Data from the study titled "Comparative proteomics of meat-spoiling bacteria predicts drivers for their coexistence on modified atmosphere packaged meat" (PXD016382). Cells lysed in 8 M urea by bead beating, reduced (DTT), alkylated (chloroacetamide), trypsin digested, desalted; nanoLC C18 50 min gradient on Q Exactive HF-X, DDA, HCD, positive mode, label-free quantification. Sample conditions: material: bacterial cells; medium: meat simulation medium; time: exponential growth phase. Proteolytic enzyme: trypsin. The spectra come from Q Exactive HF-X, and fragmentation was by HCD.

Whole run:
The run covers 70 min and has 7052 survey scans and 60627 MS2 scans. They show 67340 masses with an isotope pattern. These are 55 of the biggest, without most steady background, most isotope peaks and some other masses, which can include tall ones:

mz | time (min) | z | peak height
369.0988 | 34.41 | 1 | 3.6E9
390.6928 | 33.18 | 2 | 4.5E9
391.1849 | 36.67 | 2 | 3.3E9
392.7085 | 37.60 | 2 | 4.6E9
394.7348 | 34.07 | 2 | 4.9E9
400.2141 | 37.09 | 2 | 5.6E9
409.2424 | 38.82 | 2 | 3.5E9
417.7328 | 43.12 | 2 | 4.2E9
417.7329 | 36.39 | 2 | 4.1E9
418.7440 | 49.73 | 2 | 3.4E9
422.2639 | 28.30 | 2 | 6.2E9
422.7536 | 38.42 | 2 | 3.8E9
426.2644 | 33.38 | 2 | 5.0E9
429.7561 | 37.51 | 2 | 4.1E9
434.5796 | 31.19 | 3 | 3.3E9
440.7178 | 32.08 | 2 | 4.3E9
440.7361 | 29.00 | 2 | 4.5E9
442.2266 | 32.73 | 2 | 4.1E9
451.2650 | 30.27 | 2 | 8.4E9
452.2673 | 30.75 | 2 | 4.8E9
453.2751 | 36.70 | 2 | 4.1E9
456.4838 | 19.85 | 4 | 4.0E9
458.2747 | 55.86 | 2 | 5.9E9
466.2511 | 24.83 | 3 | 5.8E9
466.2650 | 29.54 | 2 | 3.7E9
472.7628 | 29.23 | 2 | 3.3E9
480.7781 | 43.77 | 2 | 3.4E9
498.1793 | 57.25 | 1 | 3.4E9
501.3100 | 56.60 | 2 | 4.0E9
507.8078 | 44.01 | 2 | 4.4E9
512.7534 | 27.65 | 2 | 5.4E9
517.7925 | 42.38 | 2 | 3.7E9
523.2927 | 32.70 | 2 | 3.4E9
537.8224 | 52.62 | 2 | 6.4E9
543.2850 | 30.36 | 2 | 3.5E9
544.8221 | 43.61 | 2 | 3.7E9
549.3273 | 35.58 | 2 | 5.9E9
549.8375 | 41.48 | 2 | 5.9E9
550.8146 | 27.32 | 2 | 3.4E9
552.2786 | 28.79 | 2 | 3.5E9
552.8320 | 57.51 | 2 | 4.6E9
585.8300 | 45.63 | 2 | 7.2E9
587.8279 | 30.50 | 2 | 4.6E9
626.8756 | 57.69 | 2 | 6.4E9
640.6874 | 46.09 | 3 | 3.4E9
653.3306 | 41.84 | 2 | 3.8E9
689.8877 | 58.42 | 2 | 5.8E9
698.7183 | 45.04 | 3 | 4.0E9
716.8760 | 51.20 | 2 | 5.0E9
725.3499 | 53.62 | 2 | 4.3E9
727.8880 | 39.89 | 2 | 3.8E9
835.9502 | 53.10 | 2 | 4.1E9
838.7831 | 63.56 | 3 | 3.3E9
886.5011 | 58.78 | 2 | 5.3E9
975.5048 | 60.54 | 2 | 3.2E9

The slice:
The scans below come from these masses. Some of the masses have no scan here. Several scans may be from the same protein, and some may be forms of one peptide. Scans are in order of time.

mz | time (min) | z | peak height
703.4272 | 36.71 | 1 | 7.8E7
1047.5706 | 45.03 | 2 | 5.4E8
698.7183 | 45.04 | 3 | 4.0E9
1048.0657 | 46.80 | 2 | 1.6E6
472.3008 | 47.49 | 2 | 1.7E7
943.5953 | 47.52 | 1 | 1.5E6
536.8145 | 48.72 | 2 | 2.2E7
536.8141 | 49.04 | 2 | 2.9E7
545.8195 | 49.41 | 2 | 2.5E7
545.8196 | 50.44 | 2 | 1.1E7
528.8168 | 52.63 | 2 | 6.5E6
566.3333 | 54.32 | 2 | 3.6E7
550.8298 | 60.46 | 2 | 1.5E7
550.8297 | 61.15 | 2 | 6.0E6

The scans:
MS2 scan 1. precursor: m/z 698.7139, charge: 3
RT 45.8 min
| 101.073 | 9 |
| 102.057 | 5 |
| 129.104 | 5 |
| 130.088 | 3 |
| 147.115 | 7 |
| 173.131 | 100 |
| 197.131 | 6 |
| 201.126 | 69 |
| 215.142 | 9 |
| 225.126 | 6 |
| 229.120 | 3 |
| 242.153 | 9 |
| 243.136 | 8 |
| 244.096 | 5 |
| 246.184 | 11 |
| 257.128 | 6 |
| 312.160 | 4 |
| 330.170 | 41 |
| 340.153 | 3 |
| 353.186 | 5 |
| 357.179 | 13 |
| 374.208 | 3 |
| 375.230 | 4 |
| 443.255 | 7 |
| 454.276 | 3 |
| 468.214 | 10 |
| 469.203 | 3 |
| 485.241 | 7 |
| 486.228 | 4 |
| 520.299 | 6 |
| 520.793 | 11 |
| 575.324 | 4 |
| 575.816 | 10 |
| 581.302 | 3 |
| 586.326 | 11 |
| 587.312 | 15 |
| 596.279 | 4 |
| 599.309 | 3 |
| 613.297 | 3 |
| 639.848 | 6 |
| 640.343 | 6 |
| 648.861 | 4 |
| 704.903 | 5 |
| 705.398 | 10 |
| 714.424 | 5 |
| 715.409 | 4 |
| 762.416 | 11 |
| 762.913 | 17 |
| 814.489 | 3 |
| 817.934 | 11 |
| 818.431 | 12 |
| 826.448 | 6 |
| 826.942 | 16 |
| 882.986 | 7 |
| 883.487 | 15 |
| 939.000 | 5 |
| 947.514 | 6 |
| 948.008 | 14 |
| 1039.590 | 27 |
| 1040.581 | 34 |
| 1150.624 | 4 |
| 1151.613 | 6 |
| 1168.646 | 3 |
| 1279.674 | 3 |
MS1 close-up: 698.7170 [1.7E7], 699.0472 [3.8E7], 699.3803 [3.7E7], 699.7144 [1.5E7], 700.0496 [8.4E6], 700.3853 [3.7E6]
Assignments: [(147.115, "y1"), (246.184, "y2"), (375.230, "y3"), (586.326, "y5"), (714.424, "y6"), (1039.590, "y9"), (520.299, "y9++"), (704.903, "y12++"), (762.416, "y13++"), (826.448, "y14++"), (882.986, "y15++"), (947.514, "y16++"), (201.126, "b2"), (330.170, "b3"), (443.255, "b4"), (129.104, "y1-H2O"), (130.088, "y1-NH3"), (1150.624, "y10-NH3"), (575.324, "y10-H2O++"), (575.816, "y10-NH3++"), (639.848, "y11-NH3++"), (817.934, "y14-NH3++"), (939.000, "y16-NH3++"), (312.160, "b3-H2O"), (173.131, "a2"), (215.142, "internal LE-CO"), (225.126, "internal LE-H2O"), (229.120, "internal DL"), (242.153, "internal LQ"), (243.136, "internal LE"), (244.096, "internal QD"), (257.128, "internal QQ"), (357.179, "internal LQD"), (485.241, "internal QDLQ"), (486.228, "internal ELQD"), (101.073, "imm. Q"), (102.057, "imm. E"), (762.913, "y13++ 13C"), (818.431, "y14-NH3++ 13C"), (883.487, "y15++ 13C")]
Peptide matches:
- SLELQDLQQPEVKPNEVK (99%)
Protein: Zinc-dependent alcohol dehydrogenase family protein (KII88_01880, A0AB35FY11)

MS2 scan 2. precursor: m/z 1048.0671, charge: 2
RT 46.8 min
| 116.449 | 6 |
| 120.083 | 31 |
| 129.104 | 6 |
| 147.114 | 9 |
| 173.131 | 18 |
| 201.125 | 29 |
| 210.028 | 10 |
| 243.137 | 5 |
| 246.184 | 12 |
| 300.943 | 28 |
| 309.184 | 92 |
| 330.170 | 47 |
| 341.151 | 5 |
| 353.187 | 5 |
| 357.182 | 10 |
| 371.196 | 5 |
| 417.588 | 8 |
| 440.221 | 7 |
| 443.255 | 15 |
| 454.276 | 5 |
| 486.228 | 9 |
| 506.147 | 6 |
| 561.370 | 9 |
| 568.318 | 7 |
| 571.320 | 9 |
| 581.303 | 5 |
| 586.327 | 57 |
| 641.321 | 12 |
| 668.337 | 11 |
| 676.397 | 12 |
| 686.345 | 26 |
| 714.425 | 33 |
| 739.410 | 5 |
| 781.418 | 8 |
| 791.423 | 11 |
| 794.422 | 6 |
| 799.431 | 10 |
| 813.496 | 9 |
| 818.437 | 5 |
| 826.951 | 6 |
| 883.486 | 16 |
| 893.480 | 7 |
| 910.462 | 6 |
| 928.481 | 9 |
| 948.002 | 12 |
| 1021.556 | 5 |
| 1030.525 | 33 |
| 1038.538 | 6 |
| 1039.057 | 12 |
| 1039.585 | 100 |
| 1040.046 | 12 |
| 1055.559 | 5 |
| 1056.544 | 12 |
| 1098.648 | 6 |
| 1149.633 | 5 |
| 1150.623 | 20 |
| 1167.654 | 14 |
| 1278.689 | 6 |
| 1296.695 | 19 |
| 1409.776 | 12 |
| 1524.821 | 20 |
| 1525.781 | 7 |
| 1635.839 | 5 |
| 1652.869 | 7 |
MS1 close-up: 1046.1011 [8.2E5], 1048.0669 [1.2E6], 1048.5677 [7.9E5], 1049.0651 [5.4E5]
Against scan 1, the neutral mass is about 1.00 Da heavier. The peaks in common include that scan's b2, b3, b4, y1, y2, y5, y6 and y9. Moved by the same mass, divided by the ion's charge: that scan's y15++ to 883.486, y16++ to 948.002.
Assignments: [(147.114, "y1"), (246.184, "y2"), (586.327, "y5"), (714.425, "y6"), (813.496, "y7"), (1039.585, "y9"), (1167.654, "y10"), (1296.695, "y11"), (1409.776, "y12"), (1524.821, "y13"), (1652.869, "y14"), (883.486, "y15++"), (948.002, "y16++"), (201.125, "b2"), (330.170, "b3"), (443.255, "b4"), (571.320, "b5"), (686.345, "b6"), (799.431, "b7"), (928.481, "b8"), (1056.544, "b9"), (129.104, "y1-H2O"), (568.318, "y5-H2O"), (1149.633, "y10-H2O"), (1150.623, "y10-NH3"), (1278.689, "y11-H2O"), (1635.839, "y14-NH3"), (668.337, "b6-H2O"), (781.418, "b7-H2O"), (910.462, "b8-H2O"), (173.131, "a2"), (1039.057, "precursor-H2O++"), (243.137, "internal LE"), (341.151, "internal PNE"), (353.187, "internal ELQ-H2O"), (357.182, "internal LQD"), (371.196, "internal ELQ"), (440.221, "internal PNEV"), (486.228, "internal ELQD")]
Peptide matches:
- SLELQDLQ[Deamidated]QPEVKPNEVK (99%)
Protein: Zinc-dependent alcohol dehydrogenase family protein (KII88_01880, A0AB35FY11)

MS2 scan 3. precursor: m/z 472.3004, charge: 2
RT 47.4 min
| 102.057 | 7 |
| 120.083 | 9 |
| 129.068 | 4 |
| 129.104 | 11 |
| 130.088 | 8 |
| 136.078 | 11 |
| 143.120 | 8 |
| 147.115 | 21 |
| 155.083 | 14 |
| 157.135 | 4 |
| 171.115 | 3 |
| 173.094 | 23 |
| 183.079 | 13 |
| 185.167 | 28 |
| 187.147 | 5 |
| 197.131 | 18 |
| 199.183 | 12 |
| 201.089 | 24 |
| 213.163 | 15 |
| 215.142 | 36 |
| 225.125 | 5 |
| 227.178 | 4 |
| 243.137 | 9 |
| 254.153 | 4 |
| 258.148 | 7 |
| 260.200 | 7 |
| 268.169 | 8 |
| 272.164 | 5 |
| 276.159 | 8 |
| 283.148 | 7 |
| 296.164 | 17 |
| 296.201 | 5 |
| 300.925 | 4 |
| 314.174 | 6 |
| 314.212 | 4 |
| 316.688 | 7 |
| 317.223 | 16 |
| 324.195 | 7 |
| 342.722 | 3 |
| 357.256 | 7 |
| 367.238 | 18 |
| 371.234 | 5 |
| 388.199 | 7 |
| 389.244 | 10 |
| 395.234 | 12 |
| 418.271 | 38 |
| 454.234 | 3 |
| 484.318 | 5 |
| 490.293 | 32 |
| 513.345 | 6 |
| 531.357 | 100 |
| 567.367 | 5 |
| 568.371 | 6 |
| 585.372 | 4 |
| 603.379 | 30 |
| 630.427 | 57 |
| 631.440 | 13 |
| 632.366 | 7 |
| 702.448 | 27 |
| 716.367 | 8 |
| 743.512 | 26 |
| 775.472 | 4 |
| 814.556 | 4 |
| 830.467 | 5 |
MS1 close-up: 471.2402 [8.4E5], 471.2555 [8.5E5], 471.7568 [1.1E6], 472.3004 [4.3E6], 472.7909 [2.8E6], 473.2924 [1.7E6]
Assignments: [(147.115, "y1"), (260.200, "y2"), (317.223, "y3"), (418.271, "y4"), (531.357, "y5"), (630.427, "y6"), (743.512, "y7"), (814.556, "y8"), (201.089, "b2"), (314.174, "b3"), (129.104, "y1-H2O"), (130.088, "y1-NH3"), (513.345, "y5-H2O"), (183.079, "b2-H2O"), (296.164, "b3-H2O"), (395.234, "b4-H2O"), (102.057, "a1"), (173.094, "a2"), (143.120, "internal GI-CO"), (171.115, "internal GI"), (185.167, "internal LV-CO"), (187.147, "internal LT-CO"), (197.131, "internal LT-H2O"), (213.163, "internal LV"), (215.142, "internal LT"), (254.153, "internal LTG-H2O"), (272.164, "internal LTG"), (296.201, "internal VLT-H2O"), (314.212, "internal VLT"), (371.234, "internal VLTG")]
Peptide matches:
- EALVLTGIK (99%)
Protein: Zinc-dependent alcohol dehydrogenase family protein (KII88_01880, A0AB35FY11)

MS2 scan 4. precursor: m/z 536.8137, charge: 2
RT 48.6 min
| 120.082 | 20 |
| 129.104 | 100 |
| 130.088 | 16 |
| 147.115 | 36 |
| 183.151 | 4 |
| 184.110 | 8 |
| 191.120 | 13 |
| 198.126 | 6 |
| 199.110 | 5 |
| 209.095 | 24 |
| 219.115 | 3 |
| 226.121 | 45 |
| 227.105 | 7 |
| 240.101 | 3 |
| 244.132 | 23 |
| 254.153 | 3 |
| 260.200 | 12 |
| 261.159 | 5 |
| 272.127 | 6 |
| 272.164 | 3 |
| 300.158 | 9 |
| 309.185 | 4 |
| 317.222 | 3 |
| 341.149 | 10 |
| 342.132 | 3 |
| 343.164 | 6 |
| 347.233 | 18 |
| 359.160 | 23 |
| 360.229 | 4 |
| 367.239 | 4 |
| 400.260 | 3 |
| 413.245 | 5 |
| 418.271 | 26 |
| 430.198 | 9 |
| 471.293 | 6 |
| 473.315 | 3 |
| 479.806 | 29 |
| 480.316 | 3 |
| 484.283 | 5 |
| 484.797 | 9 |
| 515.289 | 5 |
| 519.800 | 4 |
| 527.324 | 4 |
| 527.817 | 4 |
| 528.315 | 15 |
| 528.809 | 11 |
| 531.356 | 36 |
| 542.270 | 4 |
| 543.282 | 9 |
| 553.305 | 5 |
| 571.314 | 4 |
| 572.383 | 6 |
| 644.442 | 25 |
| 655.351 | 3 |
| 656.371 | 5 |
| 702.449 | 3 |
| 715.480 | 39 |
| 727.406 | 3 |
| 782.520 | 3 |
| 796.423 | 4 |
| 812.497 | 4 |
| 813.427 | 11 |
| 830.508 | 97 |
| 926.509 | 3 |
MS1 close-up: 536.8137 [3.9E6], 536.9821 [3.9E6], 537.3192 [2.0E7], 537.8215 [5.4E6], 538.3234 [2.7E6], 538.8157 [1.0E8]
Relative to scan 3, the neutral mass is about 129.03 Da heavier. Shared peaks include scan 3's y1, y2, y3, y4 and y5.
Assignments: [(147.115, "y1"), (260.200, "y2"), (317.222, "y3"), (418.271, "y4"), (531.356, "y5"), (542.270, "b5"), (655.351, "b6"), (813.427, "b8"), (926.509, "b9"), (129.104, "y1-H2O"), (130.088, "y1-NH3"), (400.260, "y4-H2O")]
Peptide matches:
- M[Oxidation]E[Dehydrated]ALVLTGIK (80%)
Protein: Zinc-dependent alcohol dehydrogenase family protein (KII88_01880, A0AB35FY11), if the peptide is right

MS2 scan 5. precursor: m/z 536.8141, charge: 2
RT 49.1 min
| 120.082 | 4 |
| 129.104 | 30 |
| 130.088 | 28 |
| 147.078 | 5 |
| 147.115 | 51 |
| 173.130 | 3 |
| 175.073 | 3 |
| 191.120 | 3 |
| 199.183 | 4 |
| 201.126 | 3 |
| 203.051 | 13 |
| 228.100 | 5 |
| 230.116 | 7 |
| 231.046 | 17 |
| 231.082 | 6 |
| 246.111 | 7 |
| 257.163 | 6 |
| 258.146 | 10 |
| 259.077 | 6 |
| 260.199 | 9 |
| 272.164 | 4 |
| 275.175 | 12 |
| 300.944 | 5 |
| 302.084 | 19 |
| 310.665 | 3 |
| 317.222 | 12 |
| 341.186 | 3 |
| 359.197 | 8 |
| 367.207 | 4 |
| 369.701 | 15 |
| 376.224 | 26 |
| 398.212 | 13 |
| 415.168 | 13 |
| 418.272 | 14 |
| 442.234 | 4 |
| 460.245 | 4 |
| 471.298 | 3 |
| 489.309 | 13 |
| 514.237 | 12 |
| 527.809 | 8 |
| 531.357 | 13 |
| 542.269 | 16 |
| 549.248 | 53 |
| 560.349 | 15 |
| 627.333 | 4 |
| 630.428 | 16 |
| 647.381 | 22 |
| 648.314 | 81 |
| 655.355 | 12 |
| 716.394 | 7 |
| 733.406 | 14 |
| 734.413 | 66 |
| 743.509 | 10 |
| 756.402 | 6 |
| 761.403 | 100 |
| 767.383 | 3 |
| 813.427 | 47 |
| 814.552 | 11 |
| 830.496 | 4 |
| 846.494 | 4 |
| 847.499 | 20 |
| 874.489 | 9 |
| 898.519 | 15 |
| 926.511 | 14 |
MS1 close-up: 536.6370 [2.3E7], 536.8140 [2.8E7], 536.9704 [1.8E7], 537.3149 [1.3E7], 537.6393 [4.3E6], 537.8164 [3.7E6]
Compared with scan 3, this peptide measures about 129.03 Da heavier. The peaks in common include that scan's y1, y2, y3, y4, y5, y6, y7 and y8.
Assignments: [(147.115, "y1"), (260.199, "y2"), (317.222, "y3"), (418.272, "y4"), (531.357, "y5"), (630.428, "y6"), (743.509, "y7"), (814.552, "y8"), (259.077, "b2"), (542.269, "b5"), (655.355, "b6"), (756.402, "b7"), (813.427, "b8"), (926.511, "b9"), (129.104, "y1-H2O"), (130.088, "y1-NH3"), (231.082, "a2"), (898.519, "a9"), (527.809, "precursor-H2O++"), (272.164, "internal LTG")]
Peptide matches:
- M[Oxidation]E[Dehydrated]ALVLTGIK (90%)
Protein: Zinc-dependent alcohol dehydrogenase family protein (KII88_01880, A0AB35FY11)

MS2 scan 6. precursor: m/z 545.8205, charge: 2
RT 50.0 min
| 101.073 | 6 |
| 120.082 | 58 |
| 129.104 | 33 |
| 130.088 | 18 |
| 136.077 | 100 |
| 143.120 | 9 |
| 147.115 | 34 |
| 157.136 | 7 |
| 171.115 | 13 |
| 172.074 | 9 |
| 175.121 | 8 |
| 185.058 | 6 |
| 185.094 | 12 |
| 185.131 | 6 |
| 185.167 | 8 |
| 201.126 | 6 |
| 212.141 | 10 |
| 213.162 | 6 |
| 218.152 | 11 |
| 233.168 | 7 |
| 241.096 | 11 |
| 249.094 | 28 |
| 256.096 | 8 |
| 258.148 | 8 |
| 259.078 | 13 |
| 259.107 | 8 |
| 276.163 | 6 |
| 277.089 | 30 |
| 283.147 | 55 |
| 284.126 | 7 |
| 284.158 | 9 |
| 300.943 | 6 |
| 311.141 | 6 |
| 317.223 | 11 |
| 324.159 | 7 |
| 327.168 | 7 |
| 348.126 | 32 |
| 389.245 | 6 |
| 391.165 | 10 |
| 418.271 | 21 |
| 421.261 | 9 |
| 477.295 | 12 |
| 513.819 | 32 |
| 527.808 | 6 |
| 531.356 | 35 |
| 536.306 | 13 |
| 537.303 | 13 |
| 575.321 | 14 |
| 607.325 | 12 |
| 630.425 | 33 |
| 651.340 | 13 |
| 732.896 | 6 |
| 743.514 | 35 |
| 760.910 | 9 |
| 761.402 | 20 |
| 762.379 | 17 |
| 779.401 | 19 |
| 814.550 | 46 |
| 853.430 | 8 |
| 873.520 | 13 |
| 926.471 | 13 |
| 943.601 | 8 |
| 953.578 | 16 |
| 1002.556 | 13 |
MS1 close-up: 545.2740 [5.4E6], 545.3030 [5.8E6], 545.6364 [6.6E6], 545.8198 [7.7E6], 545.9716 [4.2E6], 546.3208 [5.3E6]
Compared with scan 5, this peptide measures about 18.01 Da heavier. Shared peaks include scan 5's y1, y3, y4, y5, y6, y7 and y8. Moved by the same mass: that scan's b2 to 277.089.
Assignments: [(147.115, "y1"), (317.223, "y3"), (418.271, "y4"), (531.356, "y5"), (630.425, "y6"), (743.514, "y7"), (814.550, "y8"), (943.601, "y9"), (277.089, "b2"), (348.126, "b3"), (129.104, "y1-H2O"), (130.088, "y1-NH3"), (259.078, "b2-H2O"), (284.126, "b3-CH4SO"), (249.094, "a2"), (513.819, "precursor-CH4SO++"), (537.303, "precursor-NH3++")]
Peptide matches:
- M[Oxidation]EALVLTGIK (99%)
Protein: Zinc-dependent alcohol dehydrogenase family protein (KII88_01880, A0AB35FY11)
Further peaks fit a co-eluting peptide: YFQDFLEK/2 at m/z 545.27, with b2 311.141, y3 389.245, y5 651.340, y6 779.401, y7 926.471

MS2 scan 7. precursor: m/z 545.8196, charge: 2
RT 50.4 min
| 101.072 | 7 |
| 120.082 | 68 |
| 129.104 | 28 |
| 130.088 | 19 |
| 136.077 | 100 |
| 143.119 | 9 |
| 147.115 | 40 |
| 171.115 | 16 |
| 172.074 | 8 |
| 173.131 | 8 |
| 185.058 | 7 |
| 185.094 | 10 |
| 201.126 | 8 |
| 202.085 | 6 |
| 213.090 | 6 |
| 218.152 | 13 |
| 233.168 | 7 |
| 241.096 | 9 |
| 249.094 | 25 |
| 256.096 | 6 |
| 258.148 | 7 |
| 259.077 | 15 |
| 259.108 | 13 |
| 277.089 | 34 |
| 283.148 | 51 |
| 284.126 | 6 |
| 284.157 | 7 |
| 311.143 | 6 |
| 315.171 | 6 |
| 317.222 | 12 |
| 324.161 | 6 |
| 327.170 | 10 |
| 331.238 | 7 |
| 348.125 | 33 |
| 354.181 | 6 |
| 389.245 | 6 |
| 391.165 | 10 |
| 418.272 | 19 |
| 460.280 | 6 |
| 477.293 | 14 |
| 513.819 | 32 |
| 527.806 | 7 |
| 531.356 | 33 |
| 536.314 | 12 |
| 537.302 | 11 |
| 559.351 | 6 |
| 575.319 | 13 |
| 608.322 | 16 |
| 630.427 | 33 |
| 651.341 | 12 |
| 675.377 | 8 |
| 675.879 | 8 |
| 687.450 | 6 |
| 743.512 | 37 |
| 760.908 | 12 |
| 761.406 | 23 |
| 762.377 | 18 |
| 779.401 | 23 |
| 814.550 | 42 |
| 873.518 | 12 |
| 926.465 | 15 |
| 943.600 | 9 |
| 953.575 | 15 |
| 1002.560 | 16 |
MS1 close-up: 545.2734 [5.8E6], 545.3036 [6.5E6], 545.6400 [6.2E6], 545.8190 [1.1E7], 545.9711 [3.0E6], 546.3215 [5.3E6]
Same precursor as scan 6 and at about the same time. Shared peaks include that scan's y1, y3, y4, y5, y6, y7, y8 and y9.
Assignments: [(147.115, "y1"), (317.222, "y3"), (418.272, "y4"), (531.356, "y5"), (630.427, "y6"), (743.512, "y7"), (814.550, "y8"), (943.600, "y9"), (277.089, "b2"), (348.125, "b3"), (129.104, "y1-H2O"), (130.088, "y1-NH3"), (213.090, "b2-CH4SO"), (259.077, "b2-H2O"), (284.126, "b3-CH4SO"), (249.094, "a2"), (513.819, "precursor-CH4SO++"), (537.302, "precursor-NH3++")]
Peptide matches:
- M[Oxidation]EALVLTGIK (99%)
Protein: Zinc-dependent alcohol dehydrogenase family protein (KII88_01880, A0AB35FY11)
Further peaks fit a co-eluting peptide: YFQDFLEK/2 at m/z 545.27, with b2 311.143, y3 389.245, y4 536.314, y5 651.341, y6 779.401

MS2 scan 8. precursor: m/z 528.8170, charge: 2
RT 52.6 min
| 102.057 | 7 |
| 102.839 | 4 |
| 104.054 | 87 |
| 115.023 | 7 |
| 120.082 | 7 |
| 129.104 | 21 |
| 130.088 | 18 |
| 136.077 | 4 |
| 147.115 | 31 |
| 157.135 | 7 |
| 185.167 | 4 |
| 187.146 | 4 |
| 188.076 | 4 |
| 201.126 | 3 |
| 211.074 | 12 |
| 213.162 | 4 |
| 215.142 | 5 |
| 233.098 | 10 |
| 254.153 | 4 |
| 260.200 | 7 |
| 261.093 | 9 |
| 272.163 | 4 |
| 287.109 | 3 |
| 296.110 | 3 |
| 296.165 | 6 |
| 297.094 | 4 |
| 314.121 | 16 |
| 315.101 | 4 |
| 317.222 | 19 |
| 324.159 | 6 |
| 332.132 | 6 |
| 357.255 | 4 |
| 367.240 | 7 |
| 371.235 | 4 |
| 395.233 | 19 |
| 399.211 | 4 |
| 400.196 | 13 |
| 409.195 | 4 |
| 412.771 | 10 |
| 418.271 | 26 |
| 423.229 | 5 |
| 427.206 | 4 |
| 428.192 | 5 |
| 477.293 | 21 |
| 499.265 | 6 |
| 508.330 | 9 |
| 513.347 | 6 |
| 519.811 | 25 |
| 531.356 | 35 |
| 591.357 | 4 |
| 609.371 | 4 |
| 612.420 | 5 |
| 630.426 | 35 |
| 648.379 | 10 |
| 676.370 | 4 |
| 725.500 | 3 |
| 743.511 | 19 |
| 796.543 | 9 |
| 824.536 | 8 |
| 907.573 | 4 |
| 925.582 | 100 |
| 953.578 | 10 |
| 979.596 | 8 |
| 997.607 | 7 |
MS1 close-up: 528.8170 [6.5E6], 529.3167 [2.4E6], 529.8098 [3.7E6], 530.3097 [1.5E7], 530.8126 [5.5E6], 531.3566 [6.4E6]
Assignments: no ion series assigned
Peptide matches: no confident match

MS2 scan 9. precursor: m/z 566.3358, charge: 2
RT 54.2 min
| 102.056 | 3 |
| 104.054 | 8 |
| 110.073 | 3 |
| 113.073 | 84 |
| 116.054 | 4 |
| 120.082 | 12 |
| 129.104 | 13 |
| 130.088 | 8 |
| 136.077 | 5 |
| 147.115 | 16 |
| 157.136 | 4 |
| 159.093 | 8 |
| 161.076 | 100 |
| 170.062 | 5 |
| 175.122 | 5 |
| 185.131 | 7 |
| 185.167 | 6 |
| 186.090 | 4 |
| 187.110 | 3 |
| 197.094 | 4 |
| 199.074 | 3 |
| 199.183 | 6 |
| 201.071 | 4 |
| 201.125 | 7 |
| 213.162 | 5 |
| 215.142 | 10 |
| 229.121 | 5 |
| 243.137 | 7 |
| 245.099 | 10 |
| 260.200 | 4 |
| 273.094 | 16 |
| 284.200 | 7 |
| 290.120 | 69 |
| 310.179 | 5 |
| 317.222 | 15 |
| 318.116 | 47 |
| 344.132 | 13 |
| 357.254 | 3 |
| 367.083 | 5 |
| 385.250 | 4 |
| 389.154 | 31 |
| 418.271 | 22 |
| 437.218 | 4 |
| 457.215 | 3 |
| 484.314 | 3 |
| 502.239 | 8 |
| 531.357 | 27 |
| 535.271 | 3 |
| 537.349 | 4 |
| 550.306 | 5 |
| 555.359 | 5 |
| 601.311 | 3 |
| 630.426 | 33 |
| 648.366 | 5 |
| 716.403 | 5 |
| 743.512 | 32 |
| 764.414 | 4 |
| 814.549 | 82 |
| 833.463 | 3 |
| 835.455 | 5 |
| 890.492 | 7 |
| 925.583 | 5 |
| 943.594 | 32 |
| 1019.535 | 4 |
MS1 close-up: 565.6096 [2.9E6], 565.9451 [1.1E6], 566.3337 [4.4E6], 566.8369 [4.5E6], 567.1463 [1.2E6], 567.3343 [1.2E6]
Relative to scan 6, this peptide measures about 41.03 Da heavier. The peaks in common include that scan's y1, y3, y4, y5, y6, y7, y8 and y9. Moved by the same mass: scan 6's b2 to 318.116, b3 to 389.154.
Assignments: [(147.115, "y1"), (260.200, "y2"), (317.222, "y3"), (418.271, "y4"), (531.357, "y5"), (630.426, "y6"), (743.512, "y7"), (814.549, "y8"), (943.594, "y9"), (318.116, "b2"), (389.154, "b3"), (502.239, "b4"), (601.311, "b5"), (129.104, "y1-H2O"), (130.088, "y1-NH3"), (925.583, "y9-H2O"), (161.076, "a1"), (290.120, "a2"), (157.136, "internal AL-CO"), (185.131, "internal AL"), (185.167, "internal LV-CO"), (213.162, "internal LV"), (215.142, "internal LT"), (284.200, "internal ALV"), (385.250, "internal LTGI"), (102.056, "imm. E"), (104.054, "imm. M")]
Peptide matches:
- [Carbamidomethyl]-MEALVLTGIK (80%)
- M[Carbamidomethyl]EALVLTGIK (10%)
Positional isomers that this scan does not fully resolve.
Protein: Zinc-dependent alcohol dehydrogenase family protein (KII88_01880, A0AB35FY11)

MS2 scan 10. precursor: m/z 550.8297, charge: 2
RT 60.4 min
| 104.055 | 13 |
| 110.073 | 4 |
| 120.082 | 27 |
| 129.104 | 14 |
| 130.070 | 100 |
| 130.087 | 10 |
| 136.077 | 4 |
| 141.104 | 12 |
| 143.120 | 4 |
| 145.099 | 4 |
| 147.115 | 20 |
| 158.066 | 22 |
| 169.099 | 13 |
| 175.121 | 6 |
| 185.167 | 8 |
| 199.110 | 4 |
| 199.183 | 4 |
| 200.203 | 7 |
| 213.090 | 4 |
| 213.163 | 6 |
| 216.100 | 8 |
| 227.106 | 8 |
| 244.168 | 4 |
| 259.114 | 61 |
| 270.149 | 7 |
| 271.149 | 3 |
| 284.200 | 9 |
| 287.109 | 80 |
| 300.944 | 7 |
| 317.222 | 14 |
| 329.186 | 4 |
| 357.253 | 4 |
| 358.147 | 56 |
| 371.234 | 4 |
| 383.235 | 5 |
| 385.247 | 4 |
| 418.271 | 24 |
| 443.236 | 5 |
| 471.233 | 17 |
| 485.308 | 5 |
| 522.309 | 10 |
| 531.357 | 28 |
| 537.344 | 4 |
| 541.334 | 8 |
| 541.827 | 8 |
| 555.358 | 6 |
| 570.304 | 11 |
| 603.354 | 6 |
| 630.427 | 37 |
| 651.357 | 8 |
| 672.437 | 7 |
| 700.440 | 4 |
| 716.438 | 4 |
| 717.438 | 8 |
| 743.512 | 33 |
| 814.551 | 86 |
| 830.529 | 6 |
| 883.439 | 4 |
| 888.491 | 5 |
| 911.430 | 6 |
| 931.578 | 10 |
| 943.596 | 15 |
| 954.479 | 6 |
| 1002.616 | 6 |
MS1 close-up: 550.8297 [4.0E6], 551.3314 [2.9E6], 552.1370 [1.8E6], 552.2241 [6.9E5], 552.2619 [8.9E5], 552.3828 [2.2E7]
Relative to scan 6, this peptide measures about 10.02 Da heavier. The peaks in common include scan 6's y1, y3, y4, y5, y6, y7, y8 and y9. Moved by the same mass: scan 6's b2 to 287.109, b3 to 358.147.
Assignments: [(147.115, "y1"), (317.222, "y3"), (418.271, "y4"), (531.357, "y5"), (630.427, "y6"), (743.512, "y7"), (814.551, "y8"), (943.596, "y9"), (158.066, "b1"), (287.109, "b2"), (358.147, "b3"), (471.233, "b4"), (570.304, "b5"), (129.104, "y1-H2O"), (130.087, "y1-NH3"), (130.070, "a1"), (259.114, "a2"), (443.236, "a4"), (541.827, "precursor-H2O++"), (185.167, "internal LV-CO"), (213.163, "internal LV"), (284.200, "internal ALV"), (371.234, "internal VLTG"), (385.247, "internal LTGI"), (104.055, "imm. M")]
Peptide matches:
- [Delta:H(2)C(2)]-MEALVLTGIK (90%)
Protein: Zinc-dependent alcohol dehydrogenase family protein (KII88_01880, A0AB35FY11)

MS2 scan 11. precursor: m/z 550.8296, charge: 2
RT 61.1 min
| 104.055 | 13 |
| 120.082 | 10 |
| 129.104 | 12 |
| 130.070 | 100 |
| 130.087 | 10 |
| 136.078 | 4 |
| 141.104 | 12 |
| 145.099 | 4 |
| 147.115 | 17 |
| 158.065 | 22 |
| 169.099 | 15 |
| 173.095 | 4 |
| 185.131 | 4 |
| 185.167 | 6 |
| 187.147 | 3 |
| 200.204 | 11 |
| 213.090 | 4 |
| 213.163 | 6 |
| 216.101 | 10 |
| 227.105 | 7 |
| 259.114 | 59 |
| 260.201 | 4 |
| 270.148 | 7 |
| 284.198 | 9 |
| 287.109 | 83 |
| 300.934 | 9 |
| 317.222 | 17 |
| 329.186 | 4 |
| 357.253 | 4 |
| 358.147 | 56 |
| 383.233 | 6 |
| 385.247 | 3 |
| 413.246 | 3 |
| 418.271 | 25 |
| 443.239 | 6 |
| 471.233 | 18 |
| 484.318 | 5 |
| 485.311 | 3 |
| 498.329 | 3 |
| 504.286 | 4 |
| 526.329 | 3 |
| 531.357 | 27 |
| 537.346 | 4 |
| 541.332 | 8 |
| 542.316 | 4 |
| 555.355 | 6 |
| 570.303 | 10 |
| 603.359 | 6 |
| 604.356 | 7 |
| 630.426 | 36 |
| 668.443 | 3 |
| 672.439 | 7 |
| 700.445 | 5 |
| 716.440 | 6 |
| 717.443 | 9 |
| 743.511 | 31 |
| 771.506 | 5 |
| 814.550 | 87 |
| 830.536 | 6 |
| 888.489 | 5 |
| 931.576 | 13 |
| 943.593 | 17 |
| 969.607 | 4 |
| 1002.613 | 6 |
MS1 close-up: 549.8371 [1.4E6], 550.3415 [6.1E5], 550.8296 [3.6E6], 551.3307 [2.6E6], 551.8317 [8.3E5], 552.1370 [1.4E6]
The same precursor as scan 10. Shared peaks include that scan's y1, y3, y4, y5, y6, y7, y8 and y9.
Assignments: [(147.115, "y1"), (260.201, "y2"), (317.222, "y3"), (418.271, "y4"), (531.357, "y5"), (630.426, "y6"), (743.511, "y7"), (814.550, "y8"), (943.593, "y9"), (158.065, "b1"), (287.109, "b2"), (358.147, "b3"), (471.233, "b4"), (570.303, "b5"), (129.104, "y1-H2O"), (130.087, "y1-NH3"), (130.070, "a1"), (259.114, "a2"), (443.239, "a4"), (542.316, "precursor-NH3++"), (185.131, "internal AL"), (185.167, "internal LV-CO"), (213.163, "internal LV"), (284.198, "internal ALV"), (385.247, "internal LTGI"), (413.246, "internal EALV"), (104.055, "imm. M")]
Peptide matches:
- [Delta:H(2)C(2)]-MEALVLTGIK (90%)
Protein: Zinc-dependent alcohol dehydrogenase family protein (KII88_01880, A0AB35FY11)

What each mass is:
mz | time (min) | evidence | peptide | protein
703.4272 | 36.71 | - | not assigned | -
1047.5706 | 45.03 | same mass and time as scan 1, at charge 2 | SLELQDLQQPEVKPNEVK | Zinc-dependent alcohol dehydrogenase family protein (A0AB35FY11)
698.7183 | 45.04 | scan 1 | SLELQDLQQPEVKPNEVK | Zinc-dependent alcohol dehydrogenase family protein (A0AB35FY11)
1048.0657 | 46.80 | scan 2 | SLELQDLQ[Deamidated]QPEVKPNEVK | Zinc-dependent alcohol dehydrogenase family protein (A0AB35FY11)
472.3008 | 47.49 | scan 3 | EALVLTGIK | Zinc-dependent alcohol dehydrogenase family protein (A0AB35FY11)
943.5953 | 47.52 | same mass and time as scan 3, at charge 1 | EALVLTGIK | Zinc-dependent alcohol dehydrogenase family protein (A0AB35FY11)
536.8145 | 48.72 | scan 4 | M[Oxidation]E[Dehydrated]ALVLTGIK (uncertain) | Zinc-dependent alcohol dehydrogenase family protein (A0AB35FY11), if the peptide is right
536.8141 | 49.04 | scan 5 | M[Oxidation]E[Dehydrated]ALVLTGIK | Zinc-dependent alcohol dehydrogenase family protein (A0AB35FY11)
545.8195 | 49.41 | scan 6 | M[Oxidation]EALVLTGIK | Zinc-dependent alcohol dehydrogenase family protein (A0AB35FY11)
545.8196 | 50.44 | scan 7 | M[Oxidation]EALVLTGIK | Zinc-dependent alcohol dehydrogenase family protein (A0AB35FY11)
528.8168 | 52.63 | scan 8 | not assigned | -
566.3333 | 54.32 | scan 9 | [Carbamidomethyl]-MEALVLTGIK (site uncertain) | Zinc-dependent alcohol dehydrogenase family protein (A0AB35FY11)
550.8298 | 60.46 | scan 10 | [Delta:H(2)C(2)]-MEALVLTGIK | Zinc-dependent alcohol dehydrogenase family protein (A0AB35FY11)
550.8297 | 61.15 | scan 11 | [Delta:H(2)C(2)]-MEALVLTGIK | Zinc-dependent alcohol dehydrogenase family protein (A0AB35FY11)

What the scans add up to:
- Scans 1, 2, 3, 5, 6, 7, 9, 10 and 11: 3 peptides of Zinc-dependent alcohol dehydrogenase family protein (KII88_01880, A0AB35FY11). These scans cover residues 1-28 of its 338 residues. Scan 4 may belong here too.